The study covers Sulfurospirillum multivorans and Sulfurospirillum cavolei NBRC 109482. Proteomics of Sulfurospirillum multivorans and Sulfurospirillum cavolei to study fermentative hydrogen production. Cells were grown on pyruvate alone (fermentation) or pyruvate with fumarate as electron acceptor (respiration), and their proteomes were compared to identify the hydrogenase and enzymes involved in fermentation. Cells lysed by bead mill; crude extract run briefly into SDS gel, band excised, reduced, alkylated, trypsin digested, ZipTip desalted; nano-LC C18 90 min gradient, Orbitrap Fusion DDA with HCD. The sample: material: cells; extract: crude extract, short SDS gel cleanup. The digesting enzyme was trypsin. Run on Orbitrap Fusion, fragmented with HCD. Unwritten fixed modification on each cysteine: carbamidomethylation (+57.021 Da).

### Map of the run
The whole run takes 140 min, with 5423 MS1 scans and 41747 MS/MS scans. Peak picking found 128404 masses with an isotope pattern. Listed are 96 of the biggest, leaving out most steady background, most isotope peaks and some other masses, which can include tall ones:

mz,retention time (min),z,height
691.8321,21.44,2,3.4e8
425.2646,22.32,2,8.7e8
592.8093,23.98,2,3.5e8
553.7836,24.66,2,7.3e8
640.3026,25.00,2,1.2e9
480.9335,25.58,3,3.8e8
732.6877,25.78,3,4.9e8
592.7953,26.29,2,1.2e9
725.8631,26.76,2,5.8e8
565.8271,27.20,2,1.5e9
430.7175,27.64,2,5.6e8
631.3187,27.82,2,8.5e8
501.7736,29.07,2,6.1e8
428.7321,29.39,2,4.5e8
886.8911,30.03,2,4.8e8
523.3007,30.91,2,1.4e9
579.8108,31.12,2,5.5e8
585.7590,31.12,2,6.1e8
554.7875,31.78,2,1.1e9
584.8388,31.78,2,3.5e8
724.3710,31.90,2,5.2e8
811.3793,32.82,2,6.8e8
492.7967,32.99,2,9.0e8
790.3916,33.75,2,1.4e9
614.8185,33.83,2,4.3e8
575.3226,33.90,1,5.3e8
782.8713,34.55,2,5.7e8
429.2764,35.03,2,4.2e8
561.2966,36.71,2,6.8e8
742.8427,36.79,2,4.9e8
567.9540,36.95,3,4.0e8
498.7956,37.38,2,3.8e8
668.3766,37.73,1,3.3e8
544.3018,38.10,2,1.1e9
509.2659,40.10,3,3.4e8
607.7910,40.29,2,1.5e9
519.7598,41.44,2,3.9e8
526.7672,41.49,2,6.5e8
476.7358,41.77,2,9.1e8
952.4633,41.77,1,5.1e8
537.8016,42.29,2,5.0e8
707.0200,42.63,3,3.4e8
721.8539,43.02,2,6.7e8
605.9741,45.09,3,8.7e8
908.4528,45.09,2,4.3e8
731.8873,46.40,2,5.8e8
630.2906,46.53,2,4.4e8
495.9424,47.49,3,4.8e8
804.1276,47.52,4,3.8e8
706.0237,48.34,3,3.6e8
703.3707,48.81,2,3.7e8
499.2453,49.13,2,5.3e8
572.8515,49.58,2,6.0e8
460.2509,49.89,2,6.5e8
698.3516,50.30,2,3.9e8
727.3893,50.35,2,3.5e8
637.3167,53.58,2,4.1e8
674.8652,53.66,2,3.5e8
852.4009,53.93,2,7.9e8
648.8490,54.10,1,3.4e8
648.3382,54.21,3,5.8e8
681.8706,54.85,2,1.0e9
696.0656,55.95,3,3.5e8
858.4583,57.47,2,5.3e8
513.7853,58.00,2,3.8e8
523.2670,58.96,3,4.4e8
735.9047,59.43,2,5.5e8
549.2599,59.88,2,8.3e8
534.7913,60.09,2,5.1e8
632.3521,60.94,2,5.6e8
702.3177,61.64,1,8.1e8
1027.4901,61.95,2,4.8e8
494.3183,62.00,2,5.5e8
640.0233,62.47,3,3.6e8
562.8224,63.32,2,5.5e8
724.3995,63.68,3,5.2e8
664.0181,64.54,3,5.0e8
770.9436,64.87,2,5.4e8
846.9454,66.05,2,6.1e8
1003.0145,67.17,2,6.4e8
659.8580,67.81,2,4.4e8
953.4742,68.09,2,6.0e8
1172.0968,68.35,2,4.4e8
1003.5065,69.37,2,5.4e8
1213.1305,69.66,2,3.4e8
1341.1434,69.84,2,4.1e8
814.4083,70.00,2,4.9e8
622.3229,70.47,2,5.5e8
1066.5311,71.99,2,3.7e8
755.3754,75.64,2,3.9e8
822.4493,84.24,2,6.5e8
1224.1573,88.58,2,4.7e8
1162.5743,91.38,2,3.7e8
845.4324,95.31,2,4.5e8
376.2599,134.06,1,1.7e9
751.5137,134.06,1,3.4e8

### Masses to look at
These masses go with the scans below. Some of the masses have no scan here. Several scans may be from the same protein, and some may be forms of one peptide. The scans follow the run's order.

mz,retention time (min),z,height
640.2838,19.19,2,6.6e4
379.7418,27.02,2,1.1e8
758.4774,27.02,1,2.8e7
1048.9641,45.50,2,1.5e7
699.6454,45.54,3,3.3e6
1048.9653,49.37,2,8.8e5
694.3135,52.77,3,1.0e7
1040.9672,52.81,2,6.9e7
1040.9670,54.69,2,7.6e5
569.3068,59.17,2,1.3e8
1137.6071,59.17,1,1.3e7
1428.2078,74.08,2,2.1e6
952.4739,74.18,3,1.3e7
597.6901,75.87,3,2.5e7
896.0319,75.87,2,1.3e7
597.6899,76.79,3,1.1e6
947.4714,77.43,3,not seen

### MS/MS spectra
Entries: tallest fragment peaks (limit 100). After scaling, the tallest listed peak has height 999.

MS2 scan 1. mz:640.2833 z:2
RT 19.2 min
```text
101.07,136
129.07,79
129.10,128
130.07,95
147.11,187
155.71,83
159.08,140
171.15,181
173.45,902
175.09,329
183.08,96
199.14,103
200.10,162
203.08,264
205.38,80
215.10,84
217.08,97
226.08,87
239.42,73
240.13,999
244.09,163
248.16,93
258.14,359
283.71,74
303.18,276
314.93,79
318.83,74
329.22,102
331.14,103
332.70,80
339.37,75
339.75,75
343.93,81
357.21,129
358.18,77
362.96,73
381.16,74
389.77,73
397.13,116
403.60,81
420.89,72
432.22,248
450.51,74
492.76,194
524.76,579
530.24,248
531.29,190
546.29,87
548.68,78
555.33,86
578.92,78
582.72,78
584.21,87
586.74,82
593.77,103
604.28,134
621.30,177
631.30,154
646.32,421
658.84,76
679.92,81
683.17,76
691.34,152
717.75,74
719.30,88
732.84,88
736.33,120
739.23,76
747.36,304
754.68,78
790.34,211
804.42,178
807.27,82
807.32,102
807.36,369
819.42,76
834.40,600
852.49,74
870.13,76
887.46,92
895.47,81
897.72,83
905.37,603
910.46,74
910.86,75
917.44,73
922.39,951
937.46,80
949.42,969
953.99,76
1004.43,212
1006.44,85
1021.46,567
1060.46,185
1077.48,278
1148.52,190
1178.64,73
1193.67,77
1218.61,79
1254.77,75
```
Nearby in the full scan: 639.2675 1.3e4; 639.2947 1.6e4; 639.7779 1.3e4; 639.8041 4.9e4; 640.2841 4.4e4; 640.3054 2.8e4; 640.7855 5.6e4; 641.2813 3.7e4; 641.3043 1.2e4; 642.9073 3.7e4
Peak identities: imm Q = 101.07, a2 = 175.09, b2 = 203.08, y2 = 303.18, b3 = 331.14, y3 = 432.22, y9-H2O²⁺ = 530.24, y4 = 531.29, y5 = 646.32, y6 = 747.36, y7 = 834.40, y8 = 949.42, y9-NH3 = 1060.46, y9 = 1077.48, y10 = 1148.52
Peptide call: MAQDSTDVEQR
Conf.: secure
From: YkgG-like protein (SMUL_1317, A0AA86DXW8)

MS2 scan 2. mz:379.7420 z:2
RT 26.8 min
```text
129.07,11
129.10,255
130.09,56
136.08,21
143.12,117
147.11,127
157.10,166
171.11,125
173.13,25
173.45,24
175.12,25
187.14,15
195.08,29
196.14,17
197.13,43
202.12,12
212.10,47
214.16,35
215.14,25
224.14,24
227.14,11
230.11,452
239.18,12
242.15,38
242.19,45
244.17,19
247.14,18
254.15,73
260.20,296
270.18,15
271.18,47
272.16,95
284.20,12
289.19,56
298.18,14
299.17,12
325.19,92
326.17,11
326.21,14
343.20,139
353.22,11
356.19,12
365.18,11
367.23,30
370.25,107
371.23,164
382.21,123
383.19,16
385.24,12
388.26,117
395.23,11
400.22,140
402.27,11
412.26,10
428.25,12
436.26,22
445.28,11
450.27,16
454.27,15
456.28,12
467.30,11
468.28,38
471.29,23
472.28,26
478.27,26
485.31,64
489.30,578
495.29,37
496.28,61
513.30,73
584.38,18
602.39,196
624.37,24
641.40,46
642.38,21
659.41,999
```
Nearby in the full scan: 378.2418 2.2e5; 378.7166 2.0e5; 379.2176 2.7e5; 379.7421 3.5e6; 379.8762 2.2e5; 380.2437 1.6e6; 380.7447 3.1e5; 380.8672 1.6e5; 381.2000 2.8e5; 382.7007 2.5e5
Peak identities: a2 = 129.10, y1-NH3 = 130.09, internal-GI-CO = 143.12, y1 = 147.11, b2 = 157.10, internal-GI = 171.11, internal-IT-CO = 187.14, internal-IT-H2O = 197.13, internal-TQ-CO = 202.12, internal-TQ-H2O = 212.10, internal-QL-CO = 214.16, internal-IT = 215.14, internal-TQ = 230.11, internal-QL = 242.15, a3 = 242.19, internal-GIT-H2O = 254.15, y2 = 260.20, b3 = 270.18, internal-GIT = 272.16, internal-ITQ-H2O = 325.19, internal-ITQ = 343.20, b4-H2O = 353.22, y3-H2O = 370.25, b4 = 371.23, y3 = 388.26, internal-GITQ = 400.22, internal-ITQL = 456.28, y4-H2O = 471.29, y4-NH3 = 472.28, y4 = 489.30, y5-H2O = 584.38, y5 = 602.39, y6-H2O = 641.40, y6-NH3 = 642.38, y6 = 659.41
Peptide call: VGITQLK
Conf.: secure
From: YkgG-like protein (SMUL_1317, A0AA86DXW8)

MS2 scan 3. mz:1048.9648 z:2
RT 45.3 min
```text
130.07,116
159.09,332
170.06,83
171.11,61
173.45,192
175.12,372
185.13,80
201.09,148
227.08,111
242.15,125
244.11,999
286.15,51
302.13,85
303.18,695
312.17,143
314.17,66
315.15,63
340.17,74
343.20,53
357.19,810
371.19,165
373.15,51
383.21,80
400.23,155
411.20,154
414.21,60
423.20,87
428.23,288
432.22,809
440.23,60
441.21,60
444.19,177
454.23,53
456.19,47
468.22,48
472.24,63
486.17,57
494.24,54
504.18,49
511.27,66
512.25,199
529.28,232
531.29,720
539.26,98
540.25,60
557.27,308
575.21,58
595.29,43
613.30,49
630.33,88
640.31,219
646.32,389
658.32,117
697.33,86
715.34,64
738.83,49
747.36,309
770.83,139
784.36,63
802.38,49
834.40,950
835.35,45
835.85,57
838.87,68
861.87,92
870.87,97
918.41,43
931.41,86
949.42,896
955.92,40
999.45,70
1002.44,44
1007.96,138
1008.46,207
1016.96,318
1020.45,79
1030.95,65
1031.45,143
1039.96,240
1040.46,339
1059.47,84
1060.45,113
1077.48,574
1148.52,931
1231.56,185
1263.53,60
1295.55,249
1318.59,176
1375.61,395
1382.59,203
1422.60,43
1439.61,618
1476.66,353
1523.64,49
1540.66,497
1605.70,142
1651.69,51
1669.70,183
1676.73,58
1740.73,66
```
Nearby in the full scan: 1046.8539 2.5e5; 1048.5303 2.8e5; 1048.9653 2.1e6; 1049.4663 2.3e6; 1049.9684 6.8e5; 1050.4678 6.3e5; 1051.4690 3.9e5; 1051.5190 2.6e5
Relative to scan 1, the neutral mass is about 817.36 Da heavier. The peaks in common include scan 1's y2, y3, y4, y5, y6, y7 and y9. Moved by the same mass: that scan's b2 to 1020.45 (b10 here).
Peak identities: imm W = 159.09, internal-GL = 171.11, y1 = 175.12, internal-LA = 185.13, internal-AE = 201.09, internal-GLA = 242.15, b2 = 244.11, y2-NH3 = 286.15, internal-AET = 302.13, y2 = 303.18, internal-LAE = 314.17, b3 = 357.19, internal-GLAE = 371.19, a4 = 400.23, y3-H2O = 414.21, b4 = 428.23, y3 = 432.22, a5 = 529.28, y4 = 531.29, b5-H2O = 539.26, b5 = 557.27, a6 = 630.33, b6-H2O = 640.31, y5 = 646.32, b6 = 658.32, b7-H2O = 697.33, b7 = 715.34, y14-CH4SO²⁺ = 738.83, y6 = 747.36, y14²⁺ = 770.83, b8-H2O = 784.36, b8 = 802.38, y7 = 834.40, y15²⁺ = 835.35, y15²⁺ 13C = 835.85, y16-CH4SO²⁺ = 838.87, y16-H2O²⁺ = 861.87, y16²⁺ = 870.87, y17-H2O²⁺ = 918.41, b9-H2O = 931.41, y18²⁺ = 955.92, b10-H2O = 1002.44, parent-CH4SO²⁺ = 1016.96, b10 = 1020.45, parent-H2O²⁺ = 1039.96, parent-NH3²⁺ = 1040.46, y9-H2O = 1059.47, y9-NH3 = 1060.45, y9 = 1077.48, y11-CH4SO = 1231.56, b12 = 1263.53, y11 = 1295.55, y12-CH4SO = 1318.59, y13-CH4SO = 1375.61, y12 = 1382.59, y13 = 1439.61, y14-CH4SO = 1476.66, y14-NH3 = 1523.64, y14 = 1540.66, y15-CH4SO = 1605.70, y15-H2O = 1651.69, y15 = 1669.70, y16-CH4SO = 1676.73, y16 = 1740.73
Peptide call: WGLAETGSM(ox)AQDSTDVEQR
Conf.: secure
From: YkgG-like protein (SMUL_1317, A0AA86DXW8)

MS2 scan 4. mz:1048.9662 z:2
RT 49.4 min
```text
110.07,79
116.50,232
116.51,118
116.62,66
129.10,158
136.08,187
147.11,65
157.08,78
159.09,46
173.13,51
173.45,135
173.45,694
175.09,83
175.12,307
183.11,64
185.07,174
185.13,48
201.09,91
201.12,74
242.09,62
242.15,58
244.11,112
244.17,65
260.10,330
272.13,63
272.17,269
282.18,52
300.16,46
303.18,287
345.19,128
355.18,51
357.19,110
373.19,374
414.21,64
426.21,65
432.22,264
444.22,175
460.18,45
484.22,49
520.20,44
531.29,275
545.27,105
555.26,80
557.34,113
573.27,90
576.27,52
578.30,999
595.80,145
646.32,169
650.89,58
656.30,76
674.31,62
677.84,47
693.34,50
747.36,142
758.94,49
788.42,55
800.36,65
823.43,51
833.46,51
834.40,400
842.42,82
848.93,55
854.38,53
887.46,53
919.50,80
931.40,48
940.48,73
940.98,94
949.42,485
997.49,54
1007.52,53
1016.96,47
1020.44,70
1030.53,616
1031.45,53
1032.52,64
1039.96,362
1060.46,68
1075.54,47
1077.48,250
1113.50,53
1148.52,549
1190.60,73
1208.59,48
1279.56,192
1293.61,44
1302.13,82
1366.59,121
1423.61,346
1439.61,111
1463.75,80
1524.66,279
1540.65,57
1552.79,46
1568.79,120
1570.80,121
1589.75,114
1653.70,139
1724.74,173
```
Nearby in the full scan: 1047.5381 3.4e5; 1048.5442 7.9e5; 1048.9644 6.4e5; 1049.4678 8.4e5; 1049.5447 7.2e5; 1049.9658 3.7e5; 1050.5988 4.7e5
The same precursor as scan 3, but 4 min later. A modification may sit on another residue here, which would move the fragments between the two sites. Shared peaks include that scan's y1, y2, y3, y4, y5, y6, y7 and y9.
Peak identities: imm W = 159.09, a1 = 175.09, y1 = 175.12, internal-LA = 185.13, internal-AE = 201.09, b2-H2O = 242.09, internal-GLA = 242.15, b2 = 260.10, y2 = 303.18, a3 = 345.19, b3-H2O = 355.18, b3 = 373.19, y3-H2O = 414.21, b4-H2O = 426.21, y3 = 432.22, b4 = 444.22, y4 = 531.29, a5 = 545.27, b5-H2O = 555.26, b5 = 573.27, y5 = 646.32, b6-H2O = 656.30, b6 = 674.31, y6 = 747.36, b8-H2O = 800.36, y7 = 834.40, b9-H2O = 931.40, b10 = 1020.44, parent-H2O²⁺ = 1039.96, y9-NH3 = 1060.46, y9 = 1077.48, y11 = 1279.56, y12 = 1366.59, y13 = 1423.61, y14 = 1524.66, y15 = 1653.70, y16 = 1724.74
Peptide call: W(ox)GLAETGSMAQDSTDVEQR
Conf.: secure
From: YkgG-like protein (SMUL_1317, A0AA86DXW8)

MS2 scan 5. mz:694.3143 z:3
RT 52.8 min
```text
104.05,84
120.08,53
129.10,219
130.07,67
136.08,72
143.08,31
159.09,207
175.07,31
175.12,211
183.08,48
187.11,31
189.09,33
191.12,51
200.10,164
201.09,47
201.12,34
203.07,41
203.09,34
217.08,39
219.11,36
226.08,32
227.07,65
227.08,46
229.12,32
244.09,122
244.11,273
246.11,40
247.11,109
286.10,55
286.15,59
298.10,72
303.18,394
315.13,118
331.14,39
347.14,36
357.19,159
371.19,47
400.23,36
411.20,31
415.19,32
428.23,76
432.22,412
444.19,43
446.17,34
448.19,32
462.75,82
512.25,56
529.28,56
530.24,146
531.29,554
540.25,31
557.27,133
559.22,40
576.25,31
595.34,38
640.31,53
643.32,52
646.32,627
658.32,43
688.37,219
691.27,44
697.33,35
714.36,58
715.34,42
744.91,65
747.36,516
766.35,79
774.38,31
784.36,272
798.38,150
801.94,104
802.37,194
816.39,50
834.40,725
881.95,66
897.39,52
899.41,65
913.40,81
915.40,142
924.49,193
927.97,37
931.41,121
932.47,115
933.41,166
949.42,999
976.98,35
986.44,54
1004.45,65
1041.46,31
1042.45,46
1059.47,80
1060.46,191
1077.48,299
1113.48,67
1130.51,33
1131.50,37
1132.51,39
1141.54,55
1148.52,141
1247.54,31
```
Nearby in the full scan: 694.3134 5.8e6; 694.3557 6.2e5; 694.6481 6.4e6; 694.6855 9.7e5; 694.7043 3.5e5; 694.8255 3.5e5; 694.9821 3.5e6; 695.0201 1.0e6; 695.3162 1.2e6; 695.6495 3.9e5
Relative to scan 3, the neutral mass is about 15.99 Da lighter. Shared peaks include scan 3's y1, y2, y3, y4, y5, y6, y7 and y9. Moved by the same mass: that scan's b10 to 1004.45, b12 to 1247.54.
Peak identities: imm M = 104.05, imm W = 159.09, internal-DS-CO = 175.07, y1 = 175.12, internal-AE-H2O = 183.08, internal-ST = 189.09, internal-AQ = 200.10, internal-AE = 201.09, internal-VE-CO = 201.12, internal-DS = 203.07, internal-MA = 203.09, internal-TD = 217.08, internal-VE = 229.12, internal-QD = 244.09, b2 = 244.11, internal-TGS = 246.11, y2-NH3 = 286.15, y2 = 303.18, internal-AQD = 315.13, internal-MAQ = 331.14, internal-GSMA = 347.14, b3 = 357.19, internal-GLAE = 371.19, a4 = 400.23, y3-NH3 = 415.19, b4 = 428.23, y3 = 432.22, internal-MAQD = 446.17, a5 = 529.28, y9-H2O²⁺ = 530.24, y4 = 531.29, b5 = 557.27, b6-H2O = 640.31, y5 = 646.32, b6 = 658.32, b7-H2O = 697.33, b7 = 715.34, y6 = 747.36, a8 = 774.38, b8-H2O = 784.36, b8 = 802.37, y7-H2O = 816.39, y7 = 834.40, b9-H2O = 915.40, y8-H2O = 931.41, b9 = 933.41, y8 = 949.42, b10-H2O = 986.44, b10 = 1004.45, y9-H2O = 1059.47, y9-NH3 = 1060.46, y9 = 1077.48, y10-H2O = 1130.51, y10-NH3 = 1131.50, b11 = 1132.51, y10 = 1148.52, b12 = 1247.54
Peptide call: WGLAETGSMAQDSTDVEQR
Conf.: secure
From: YkgG-like protein (SMUL_1317, A0AA86DXW8)

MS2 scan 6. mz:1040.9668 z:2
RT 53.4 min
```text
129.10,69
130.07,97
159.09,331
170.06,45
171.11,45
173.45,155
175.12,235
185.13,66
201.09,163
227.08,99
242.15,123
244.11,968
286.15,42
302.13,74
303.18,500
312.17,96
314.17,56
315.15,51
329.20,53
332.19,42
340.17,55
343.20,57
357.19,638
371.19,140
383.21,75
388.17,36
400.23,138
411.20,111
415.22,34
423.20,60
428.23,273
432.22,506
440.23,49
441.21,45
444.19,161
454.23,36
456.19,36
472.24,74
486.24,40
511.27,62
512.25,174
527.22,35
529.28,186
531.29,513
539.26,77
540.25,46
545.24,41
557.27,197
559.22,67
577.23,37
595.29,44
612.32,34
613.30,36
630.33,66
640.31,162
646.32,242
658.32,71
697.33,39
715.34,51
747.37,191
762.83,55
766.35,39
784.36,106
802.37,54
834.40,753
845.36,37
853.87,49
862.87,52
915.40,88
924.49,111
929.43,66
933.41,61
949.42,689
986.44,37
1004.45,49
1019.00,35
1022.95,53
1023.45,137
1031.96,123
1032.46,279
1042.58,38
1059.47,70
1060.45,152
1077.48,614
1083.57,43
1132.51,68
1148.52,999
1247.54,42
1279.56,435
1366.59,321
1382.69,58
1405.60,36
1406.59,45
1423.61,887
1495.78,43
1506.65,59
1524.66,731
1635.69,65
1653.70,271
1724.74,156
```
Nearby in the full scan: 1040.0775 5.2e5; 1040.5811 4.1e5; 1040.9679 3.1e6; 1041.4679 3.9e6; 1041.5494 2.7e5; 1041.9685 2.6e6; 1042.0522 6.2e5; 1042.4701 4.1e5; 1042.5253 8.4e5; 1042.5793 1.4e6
The same neutral mass as scan 5, in a different charge state. Shared peaks include that scan's y3, y4, y5, y6, y7, y8, y9 and y10.
Peak identities: imm W = 159.09, internal-GL = 171.11, y1 = 175.12, internal-LA = 185.13, internal-AE = 201.09, internal-GLA = 242.15, b2 = 244.11, y2-NH3 = 286.15, internal-AET = 302.13, y2 = 303.18, internal-LAE = 314.17, a3 = 329.20, b3 = 357.19, internal-GLAE = 371.19, a4 = 400.23, internal-LAET = 415.22, b4 = 428.23, y3 = 432.22, a5 = 529.28, y4 = 531.29, b5-H2O = 539.26, b5 = 557.27, a6 = 630.33, b6-H2O = 640.31, y5 = 646.32, b6 = 658.32, b7-H2O = 697.33, b7 = 715.34, y6 = 747.37, y14²⁺ = 762.83, b8-H2O = 784.36, b8 = 802.37, y7 = 834.40, y16-H2O²⁺ = 853.87, y16²⁺ = 862.87, b9-H2O = 915.40, b9 = 933.41, y8 = 949.42, b10-H2O = 986.44, b10 = 1004.45, parent-H2O²⁺ = 1031.96, parent-NH3²⁺ = 1032.46, y9-H2O = 1059.47, y9-NH3 = 1060.45, y9 = 1077.48, b11 = 1132.51, y10 = 1148.52, b12 = 1247.54, y11 = 1279.56, y12 = 1366.59, y13-H2O = 1405.60, y13-NH3 = 1406.59, y13 = 1423.61, y14-H2O = 1506.65, y14 = 1524.66, y15-H2O = 1635.69, y15 = 1653.70, y16 = 1724.74
Peptide call: WGLAETGSMAQDSTDVEQR
Conf.: secure
From: YkgG-like protein (SMUL_1317, A0AA86DXW8)

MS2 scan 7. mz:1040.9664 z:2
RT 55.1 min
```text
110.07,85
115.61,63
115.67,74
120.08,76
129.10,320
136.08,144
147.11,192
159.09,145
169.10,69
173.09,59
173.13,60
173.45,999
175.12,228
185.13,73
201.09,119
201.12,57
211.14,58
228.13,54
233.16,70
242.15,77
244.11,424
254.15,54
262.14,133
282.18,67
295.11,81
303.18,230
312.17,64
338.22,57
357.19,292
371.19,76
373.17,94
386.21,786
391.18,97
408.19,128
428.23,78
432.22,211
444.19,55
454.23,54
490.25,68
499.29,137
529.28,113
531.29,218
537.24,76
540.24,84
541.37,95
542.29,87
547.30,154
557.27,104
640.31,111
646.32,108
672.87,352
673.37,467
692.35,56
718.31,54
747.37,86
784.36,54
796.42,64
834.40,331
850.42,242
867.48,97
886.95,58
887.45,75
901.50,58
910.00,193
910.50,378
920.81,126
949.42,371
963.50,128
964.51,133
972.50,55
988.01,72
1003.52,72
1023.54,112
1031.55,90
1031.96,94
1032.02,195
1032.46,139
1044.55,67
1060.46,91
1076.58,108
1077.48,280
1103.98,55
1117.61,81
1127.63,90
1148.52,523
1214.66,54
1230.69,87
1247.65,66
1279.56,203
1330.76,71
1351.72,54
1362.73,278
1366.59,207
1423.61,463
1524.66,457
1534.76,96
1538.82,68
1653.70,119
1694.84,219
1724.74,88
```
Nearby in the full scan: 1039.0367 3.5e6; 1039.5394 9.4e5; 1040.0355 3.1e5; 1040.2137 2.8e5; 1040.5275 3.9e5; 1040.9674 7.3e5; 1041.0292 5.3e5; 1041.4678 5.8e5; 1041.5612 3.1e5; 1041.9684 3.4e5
The same precursor as scan 6, but 2 min later. The peaks in common include scan 6's y9, y10, y11, y12, y13, y14, y15 and y16.
Peak identities: imm W = 159.09, y1 = 175.12, internal-GLA = 242.15, b2 = 244.11, y2 = 303.18, b3 = 357.19, internal-GLAE = 371.19, b4 = 428.23, y3 = 432.22, a5 = 529.28, y4 = 531.29, b5 = 557.27, b6-H2O = 640.31, y5 = 646.32, y6 = 747.37, b8-H2O = 784.36, y7 = 834.40, y8 = 949.42, parent-H2O²⁺ = 1031.96, parent-NH3²⁺ = 1032.46, y9-NH3 = 1060.46, y9 = 1077.48, y10 = 1148.52, y11 = 1279.56, y12 = 1366.59, y13 = 1423.61, y14 = 1524.66, y15 = 1653.70, y16 = 1724.74
Peptide call: WGLAETGSMAQDSTDVEQR
Conf.: secure
From: YkgG-like protein (SMUL_1317, A0AA86DXW8)

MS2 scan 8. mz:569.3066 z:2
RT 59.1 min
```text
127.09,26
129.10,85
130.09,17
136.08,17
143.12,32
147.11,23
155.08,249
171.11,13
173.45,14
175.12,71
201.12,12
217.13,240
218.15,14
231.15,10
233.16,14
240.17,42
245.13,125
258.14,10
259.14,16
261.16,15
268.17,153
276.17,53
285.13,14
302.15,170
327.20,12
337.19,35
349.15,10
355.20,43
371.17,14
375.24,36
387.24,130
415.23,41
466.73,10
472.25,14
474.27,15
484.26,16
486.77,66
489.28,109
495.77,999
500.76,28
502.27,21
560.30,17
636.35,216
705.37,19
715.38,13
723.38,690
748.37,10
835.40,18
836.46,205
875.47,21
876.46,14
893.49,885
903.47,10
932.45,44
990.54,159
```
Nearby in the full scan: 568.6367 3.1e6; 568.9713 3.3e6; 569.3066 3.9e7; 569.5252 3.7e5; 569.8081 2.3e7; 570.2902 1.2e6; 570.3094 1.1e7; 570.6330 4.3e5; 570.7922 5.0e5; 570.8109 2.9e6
Peak identities: internal-PG-CO = 127.09, internal-GL-CO = 143.12, internal-PG = 155.08, internal-GL = 171.11, y1 = 175.12, internal-LS = 201.12, a2 = 217.13, b2 = 245.13, internal-GLS = 258.14, y2-NH3 = 259.14, internal-PGL = 268.17, y2 = 276.17, b3 = 302.15, internal-SFN = 349.15, internal-PGLS = 355.20, y3 = 375.24, a4 = 387.24, b4 = 415.23, y4-NH3 = 472.25, a5 = 474.27, b5-H2O = 484.26, y9-H2O²⁺ = 486.77, y4 = 489.28, y9²⁺ = 495.77, b5 = 502.27, parent-H2O²⁺ = 560.30, y5 = 636.35, y6-H2O = 705.37, y6 = 723.38, y7 = 836.46, y8-H2O = 875.47, y8-NH3 = 876.46, y8 = 893.49, y9 = 990.54
Peptide call: FPGLSFNVTR
Conf.: secure
From: YkgG-like protein (SMUL_1317, A0AA86DXW8)

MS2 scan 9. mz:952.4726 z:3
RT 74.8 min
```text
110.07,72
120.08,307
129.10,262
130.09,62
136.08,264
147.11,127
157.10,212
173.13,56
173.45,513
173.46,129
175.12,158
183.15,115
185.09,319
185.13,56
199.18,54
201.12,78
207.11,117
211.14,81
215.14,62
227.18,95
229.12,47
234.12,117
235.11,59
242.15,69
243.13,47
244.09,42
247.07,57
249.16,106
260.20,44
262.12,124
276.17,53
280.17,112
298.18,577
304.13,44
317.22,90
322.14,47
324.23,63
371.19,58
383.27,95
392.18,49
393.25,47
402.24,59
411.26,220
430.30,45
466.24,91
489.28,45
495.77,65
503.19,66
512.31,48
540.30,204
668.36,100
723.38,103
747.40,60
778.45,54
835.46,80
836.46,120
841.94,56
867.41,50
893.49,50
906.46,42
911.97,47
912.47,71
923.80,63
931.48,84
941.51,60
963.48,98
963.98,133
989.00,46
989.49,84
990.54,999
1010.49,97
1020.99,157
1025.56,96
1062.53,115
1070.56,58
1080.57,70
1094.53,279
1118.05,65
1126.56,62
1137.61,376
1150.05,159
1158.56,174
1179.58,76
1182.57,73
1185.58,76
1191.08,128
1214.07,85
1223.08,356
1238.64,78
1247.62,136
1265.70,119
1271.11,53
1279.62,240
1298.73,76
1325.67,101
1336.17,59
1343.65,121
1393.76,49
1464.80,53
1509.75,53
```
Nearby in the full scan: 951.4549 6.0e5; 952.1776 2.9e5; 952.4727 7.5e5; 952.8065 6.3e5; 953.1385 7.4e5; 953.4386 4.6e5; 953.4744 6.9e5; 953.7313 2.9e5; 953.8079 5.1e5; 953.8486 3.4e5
Relative to scan 8, the neutral mass is about 1717.80 Da heavier. Shared peaks include scan 8's y1, y2, y4, y6, y7, y8, y9 and y9²⁺.
Peak identities: imm F = 120.08, a2 = 157.10, internal-LS-CO = 173.13, y1 = 175.12, internal-PI-CO = 183.15, b2 = 185.09, internal-IL-CO = 199.18, internal-LS = 201.12, internal-SF-CO = 207.11, internal-PI = 211.14, internal-LE-CO = 215.14, internal-IL = 227.18, internal-FN-CO = 234.12, internal-SF = 235.11, internal-LE = 243.13, internal-NE = 244.09, internal-FN = 262.12, y2 = 276.17, b3-H2O = 280.17, b3 = 298.18, internal-PIL = 324.23, internal-LEQ = 371.19, a4 = 383.27, b4-H2O = 393.25, b4 = 411.26, y4 = 489.28, y9²⁺ = 495.77, a5 = 512.31, b5 = 540.30, b6 = 668.36, y6 = 723.38, y7 = 836.46, y15²⁺ = 841.94, y8 = 893.49, y16²⁺ = 906.46, y17-CH4SO²⁺ = 931.48, y17²⁺ = 963.48, y17²⁺ 13C = 963.98, y18-CH4SO²⁺ = 989.00, y18-CH4SO²⁺ 13C = 989.49, y9 = 990.54, b18²⁺ = 1010.49, y18²⁺ = 1020.99, y19-CH4SO²⁺ = 1062.53, y19²⁺ = 1094.53, y20-CH4SO²⁺ = 1126.56, y10 = 1137.61, y20-NH3²⁺ = 1150.05, y20²⁺ = 1158.56, y21-CH4SO²⁺ = 1191.08, y21-H2O²⁺ = 1214.07, y21²⁺ = 1223.08, y22-CH4SO²⁺ = 1247.62, y11 = 1265.70, y22-NH3²⁺ = 1271.11, y22²⁺ = 1279.62, y23²⁺ = 1336.17, y12 = 1393.76, y13 = 1464.80
Peptide call: SPILEQFDNEAM(ox)AQKFPGLSFNVTR
Conf.: secure
From: YkgG-like protein (SMUL_1317, A0AA86DXW8)

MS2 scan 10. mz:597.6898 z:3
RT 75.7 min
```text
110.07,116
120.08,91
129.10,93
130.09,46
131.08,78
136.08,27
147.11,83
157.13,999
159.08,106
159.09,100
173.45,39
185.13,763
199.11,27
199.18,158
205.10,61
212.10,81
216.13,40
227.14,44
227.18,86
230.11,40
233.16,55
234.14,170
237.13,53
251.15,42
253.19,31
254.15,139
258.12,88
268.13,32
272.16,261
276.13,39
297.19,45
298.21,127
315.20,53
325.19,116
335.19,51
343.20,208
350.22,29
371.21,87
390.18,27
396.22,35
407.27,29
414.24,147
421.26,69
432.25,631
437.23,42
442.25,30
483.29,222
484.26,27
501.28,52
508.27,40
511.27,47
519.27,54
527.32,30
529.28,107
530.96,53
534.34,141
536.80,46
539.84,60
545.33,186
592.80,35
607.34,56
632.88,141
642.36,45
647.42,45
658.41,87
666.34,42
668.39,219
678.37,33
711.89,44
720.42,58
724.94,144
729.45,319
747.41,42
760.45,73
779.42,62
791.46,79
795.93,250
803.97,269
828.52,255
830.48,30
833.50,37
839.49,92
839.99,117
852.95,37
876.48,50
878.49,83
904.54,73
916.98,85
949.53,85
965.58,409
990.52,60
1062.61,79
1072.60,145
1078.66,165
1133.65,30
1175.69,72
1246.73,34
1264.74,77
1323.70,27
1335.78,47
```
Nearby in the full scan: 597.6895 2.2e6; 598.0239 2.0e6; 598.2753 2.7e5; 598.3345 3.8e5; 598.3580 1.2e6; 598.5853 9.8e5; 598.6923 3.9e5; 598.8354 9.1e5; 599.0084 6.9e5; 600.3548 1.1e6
Peak identities: imm H = 110.07, y1-H2O = 129.10, y1-NH3 = 130.09, internal-AS-CO = 131.08, y1 = 147.11, a2 = 157.13, internal-AS = 159.08, b2 = 185.13, internal-PT = 199.11, internal-IL-CO = 199.18, internal-ASA-H2O = 212.10, y2-H2O = 216.13, internal-IL = 227.18, internal-ASA = 230.11, y2 = 234.14, internal-HV = 237.13, internal-IH = 251.15, b3-H2O = 254.15, internal-AW = 258.12, b3 = 272.16, internal-AIL = 298.21, a4 = 315.20, b4-H2O = 325.19, y3 = 335.19, b4 = 343.20, internal-IHV = 350.22, internal-LAW = 371.21, y4-H2O = 414.24, internal-IHVA = 421.26, y4 = 432.25, internal-WIH = 437.23, internal-ALAW = 442.25, y9²⁺ = 483.29, internal-AWIH = 508.27, b6 = 527.32, y10²⁺ = 539.84, y5 = 545.33, y11²⁺ = 632.88, y6 = 658.41, y12²⁺ = 668.39, y13²⁺ = 724.94, y7 = 729.45, y14²⁺ = 760.45, y15²⁺ = 803.97, y8 = 828.52, y16-H2O²⁺ = 830.48, y16²⁺ = 839.49, y16²⁺ 13C = 839.99, y9 = 965.58, b10 = 1062.61, y10 = 1078.66, b11 = 1133.65, b12 = 1246.73, y11 = 1264.74, y12 = 1335.78
Peptide call: LASALAWIHVAILPTSK
Conf.: secure
From: YkgG-like protein (SMUL_1317, A0AA86DXW8)

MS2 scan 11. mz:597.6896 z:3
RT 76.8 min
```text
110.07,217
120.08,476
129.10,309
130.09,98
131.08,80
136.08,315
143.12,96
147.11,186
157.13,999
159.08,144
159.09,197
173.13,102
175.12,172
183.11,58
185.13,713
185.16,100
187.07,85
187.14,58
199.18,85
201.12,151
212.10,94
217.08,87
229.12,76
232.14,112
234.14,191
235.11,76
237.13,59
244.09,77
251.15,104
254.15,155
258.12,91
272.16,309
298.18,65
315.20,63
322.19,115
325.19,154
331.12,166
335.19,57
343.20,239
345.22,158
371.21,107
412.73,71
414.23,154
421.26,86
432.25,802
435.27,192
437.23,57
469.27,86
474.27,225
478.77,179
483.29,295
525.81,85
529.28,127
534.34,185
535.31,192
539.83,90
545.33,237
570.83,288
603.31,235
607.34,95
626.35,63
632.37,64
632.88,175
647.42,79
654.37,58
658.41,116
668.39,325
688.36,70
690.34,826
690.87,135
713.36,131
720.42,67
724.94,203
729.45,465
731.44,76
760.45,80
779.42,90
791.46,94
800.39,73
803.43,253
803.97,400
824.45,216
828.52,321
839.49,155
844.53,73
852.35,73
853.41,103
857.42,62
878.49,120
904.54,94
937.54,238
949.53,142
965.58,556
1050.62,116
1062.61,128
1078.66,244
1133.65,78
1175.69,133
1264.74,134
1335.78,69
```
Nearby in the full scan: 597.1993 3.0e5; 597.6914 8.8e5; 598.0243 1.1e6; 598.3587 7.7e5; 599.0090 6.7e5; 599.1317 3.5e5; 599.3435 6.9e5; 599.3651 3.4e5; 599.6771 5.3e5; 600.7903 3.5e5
Same precursor as scan 10. Shared peaks include scan 10's y11, y11²⁺, y12, y12²⁺, y13²⁺, y14²⁺, y15²⁺ and y16²⁺.
Peak identities: imm H = 110.07, y1-H2O = 129.10, y1-NH3 = 130.09, internal-AS-CO = 131.08, y1 = 147.11, a2 = 157.13, internal-AS = 159.08, b2 = 185.13, y2 = 234.14, internal-HV = 237.13, internal-IH = 251.15, b3-H2O = 254.15, internal-AW = 258.12, b3 = 272.16, a4 = 315.20, b4-H2O = 325.19, y3 = 335.19, b4 = 343.20, internal-LAW = 371.21, y4-H2O = 414.23, internal-IHVA = 421.26, y4 = 432.25, internal-WIH = 437.23, y9²⁺ = 483.29, y10²⁺ = 539.83, y5 = 545.33, y11²⁺ = 632.88, y6 = 658.41, y12²⁺ = 668.39, y13²⁺ = 724.94, y7 = 729.45, y14²⁺ = 760.45, y15²⁺ = 803.97, y8 = 828.52, y16²⁺ = 839.49, y9 = 965.58, b10 = 1062.61, y10 = 1078.66, b11 = 1133.65, y11 = 1264.74, y12 = 1335.78
Peptide call: LASALAWIHVAILPTSK
Conf.: secure
From: YkgG-like protein (SMUL_1317, A0AA86DXW8)

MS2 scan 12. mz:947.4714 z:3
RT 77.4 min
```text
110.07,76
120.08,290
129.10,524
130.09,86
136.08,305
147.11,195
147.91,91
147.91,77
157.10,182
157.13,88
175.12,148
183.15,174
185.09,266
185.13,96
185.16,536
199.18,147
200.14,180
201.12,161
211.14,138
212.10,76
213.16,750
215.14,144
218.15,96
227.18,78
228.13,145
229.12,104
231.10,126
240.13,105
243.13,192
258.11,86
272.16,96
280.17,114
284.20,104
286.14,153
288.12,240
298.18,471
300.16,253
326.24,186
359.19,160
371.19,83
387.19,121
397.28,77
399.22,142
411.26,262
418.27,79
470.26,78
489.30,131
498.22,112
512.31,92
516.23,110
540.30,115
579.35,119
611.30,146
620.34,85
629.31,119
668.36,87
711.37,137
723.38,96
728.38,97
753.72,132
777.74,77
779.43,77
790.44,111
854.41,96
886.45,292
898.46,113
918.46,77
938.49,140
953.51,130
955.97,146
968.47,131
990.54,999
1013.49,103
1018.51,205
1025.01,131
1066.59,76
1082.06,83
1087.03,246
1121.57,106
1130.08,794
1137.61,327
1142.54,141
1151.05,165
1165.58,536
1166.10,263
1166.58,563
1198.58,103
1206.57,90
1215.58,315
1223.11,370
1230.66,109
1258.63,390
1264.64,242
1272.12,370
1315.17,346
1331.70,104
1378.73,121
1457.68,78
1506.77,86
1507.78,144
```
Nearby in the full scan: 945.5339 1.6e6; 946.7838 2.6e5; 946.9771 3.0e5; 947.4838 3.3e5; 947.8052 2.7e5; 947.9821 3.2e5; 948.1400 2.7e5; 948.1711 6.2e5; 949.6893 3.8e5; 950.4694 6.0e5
Relative to scan 9, this peptide measures about 15.00 Da lighter. Shared peaks include that scan's b3, b4, b5, b6, y1, y6, y9 and y10. Moved by the same mass, divided by the ion's charge: that scan's y17²⁺ to 955.97, y18²⁺ to 1013.49, y19²⁺ to 1087.03, y20²⁺ to 1151.05, y21²⁺ to 1215.58.
Peak identities: imm F = 120.08, a2 = 157.10, y1 = 175.12, b2 = 185.09, b3-H2O = 280.17, b3 = 298.18, internal-LEQ = 371.19, b4 = 411.26, a5 = 512.31, b5 = 540.30, b6 = 668.36, y6 = 723.38, y16²⁺ = 898.46, y24³⁺ = 918.46, y17²⁺ = 955.97, y9 = 990.54, y18²⁺ = 1013.49, y19²⁺ = 1087.03, y10 = 1137.61, y20-NH3²⁺ = 1142.54, y20²⁺ = 1151.05, y21-H2O²⁺ = 1206.57, y21²⁺ = 1215.58, y22²⁺ = 1272.12
Peptide call: SPILEQFDN(deam)EAMAQKFPGLSFNVTR
Conf.: probable
From: YkgG-like protein (SMUL_1317, A0AA86DXW8)

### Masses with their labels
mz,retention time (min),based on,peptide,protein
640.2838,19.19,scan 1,MAQDSTDVEQR,YkgG-like protein (A0AA86DXW8)
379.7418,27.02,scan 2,VGITQLK,YkgG-like protein (A0AA86DXW8)
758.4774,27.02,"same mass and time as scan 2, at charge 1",VGITQLK,YkgG-like protein (A0AA86DXW8)
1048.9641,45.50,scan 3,WGLAETGSM(ox)AQDSTDVEQR,YkgG-like protein (A0AA86DXW8)
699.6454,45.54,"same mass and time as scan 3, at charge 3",WGLAETGSM(ox)AQDSTDVEQR,YkgG-like protein (A0AA86DXW8)
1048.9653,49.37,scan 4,W(ox)GLAETGSMAQDSTDVEQR,YkgG-like protein (A0AA86DXW8)
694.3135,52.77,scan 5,WGLAETGSMAQDSTDVEQR,YkgG-like protein (A0AA86DXW8)
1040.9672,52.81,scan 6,WGLAETGSMAQDSTDVEQR,YkgG-like protein (A0AA86DXW8)
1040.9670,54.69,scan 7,WGLAETGSMAQDSTDVEQR,YkgG-like protein (A0AA86DXW8)
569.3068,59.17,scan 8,FPGLSFNVTR,YkgG-like protein (A0AA86DXW8)
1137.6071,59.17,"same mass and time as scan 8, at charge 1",FPGLSFNVTR,YkgG-like protein (A0AA86DXW8)
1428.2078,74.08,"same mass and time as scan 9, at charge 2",SPILEQFDNEAM(ox)AQKFPGLSFNVTR,YkgG-like protein (A0AA86DXW8)
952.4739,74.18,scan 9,SPILEQFDNEAM(ox)AQKFPGLSFNVTR,YkgG-like protein (A0AA86DXW8)
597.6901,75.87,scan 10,LASALAWIHVAILPTSK,YkgG-like protein (A0AA86DXW8)
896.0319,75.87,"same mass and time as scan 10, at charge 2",LASALAWIHVAILPTSK,YkgG-like protein (A0AA86DXW8)
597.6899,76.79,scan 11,LASALAWIHVAILPTSK,YkgG-like protein (A0AA86DXW8)
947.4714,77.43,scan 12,SPILEQFDN(deam)EAMAQKFPGLSFNVTR,YkgG-like protein (A0AA86DXW8)

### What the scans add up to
- Scans 1, 2, 3, 4, 5, 6, 7, 8, 9, 10, 11 and 12: 6 peptides of YkgG-like protein (SMUL_1317, A0AA86DXW8). These scans cover residues 52-76 and 84-126 of its 187 residues.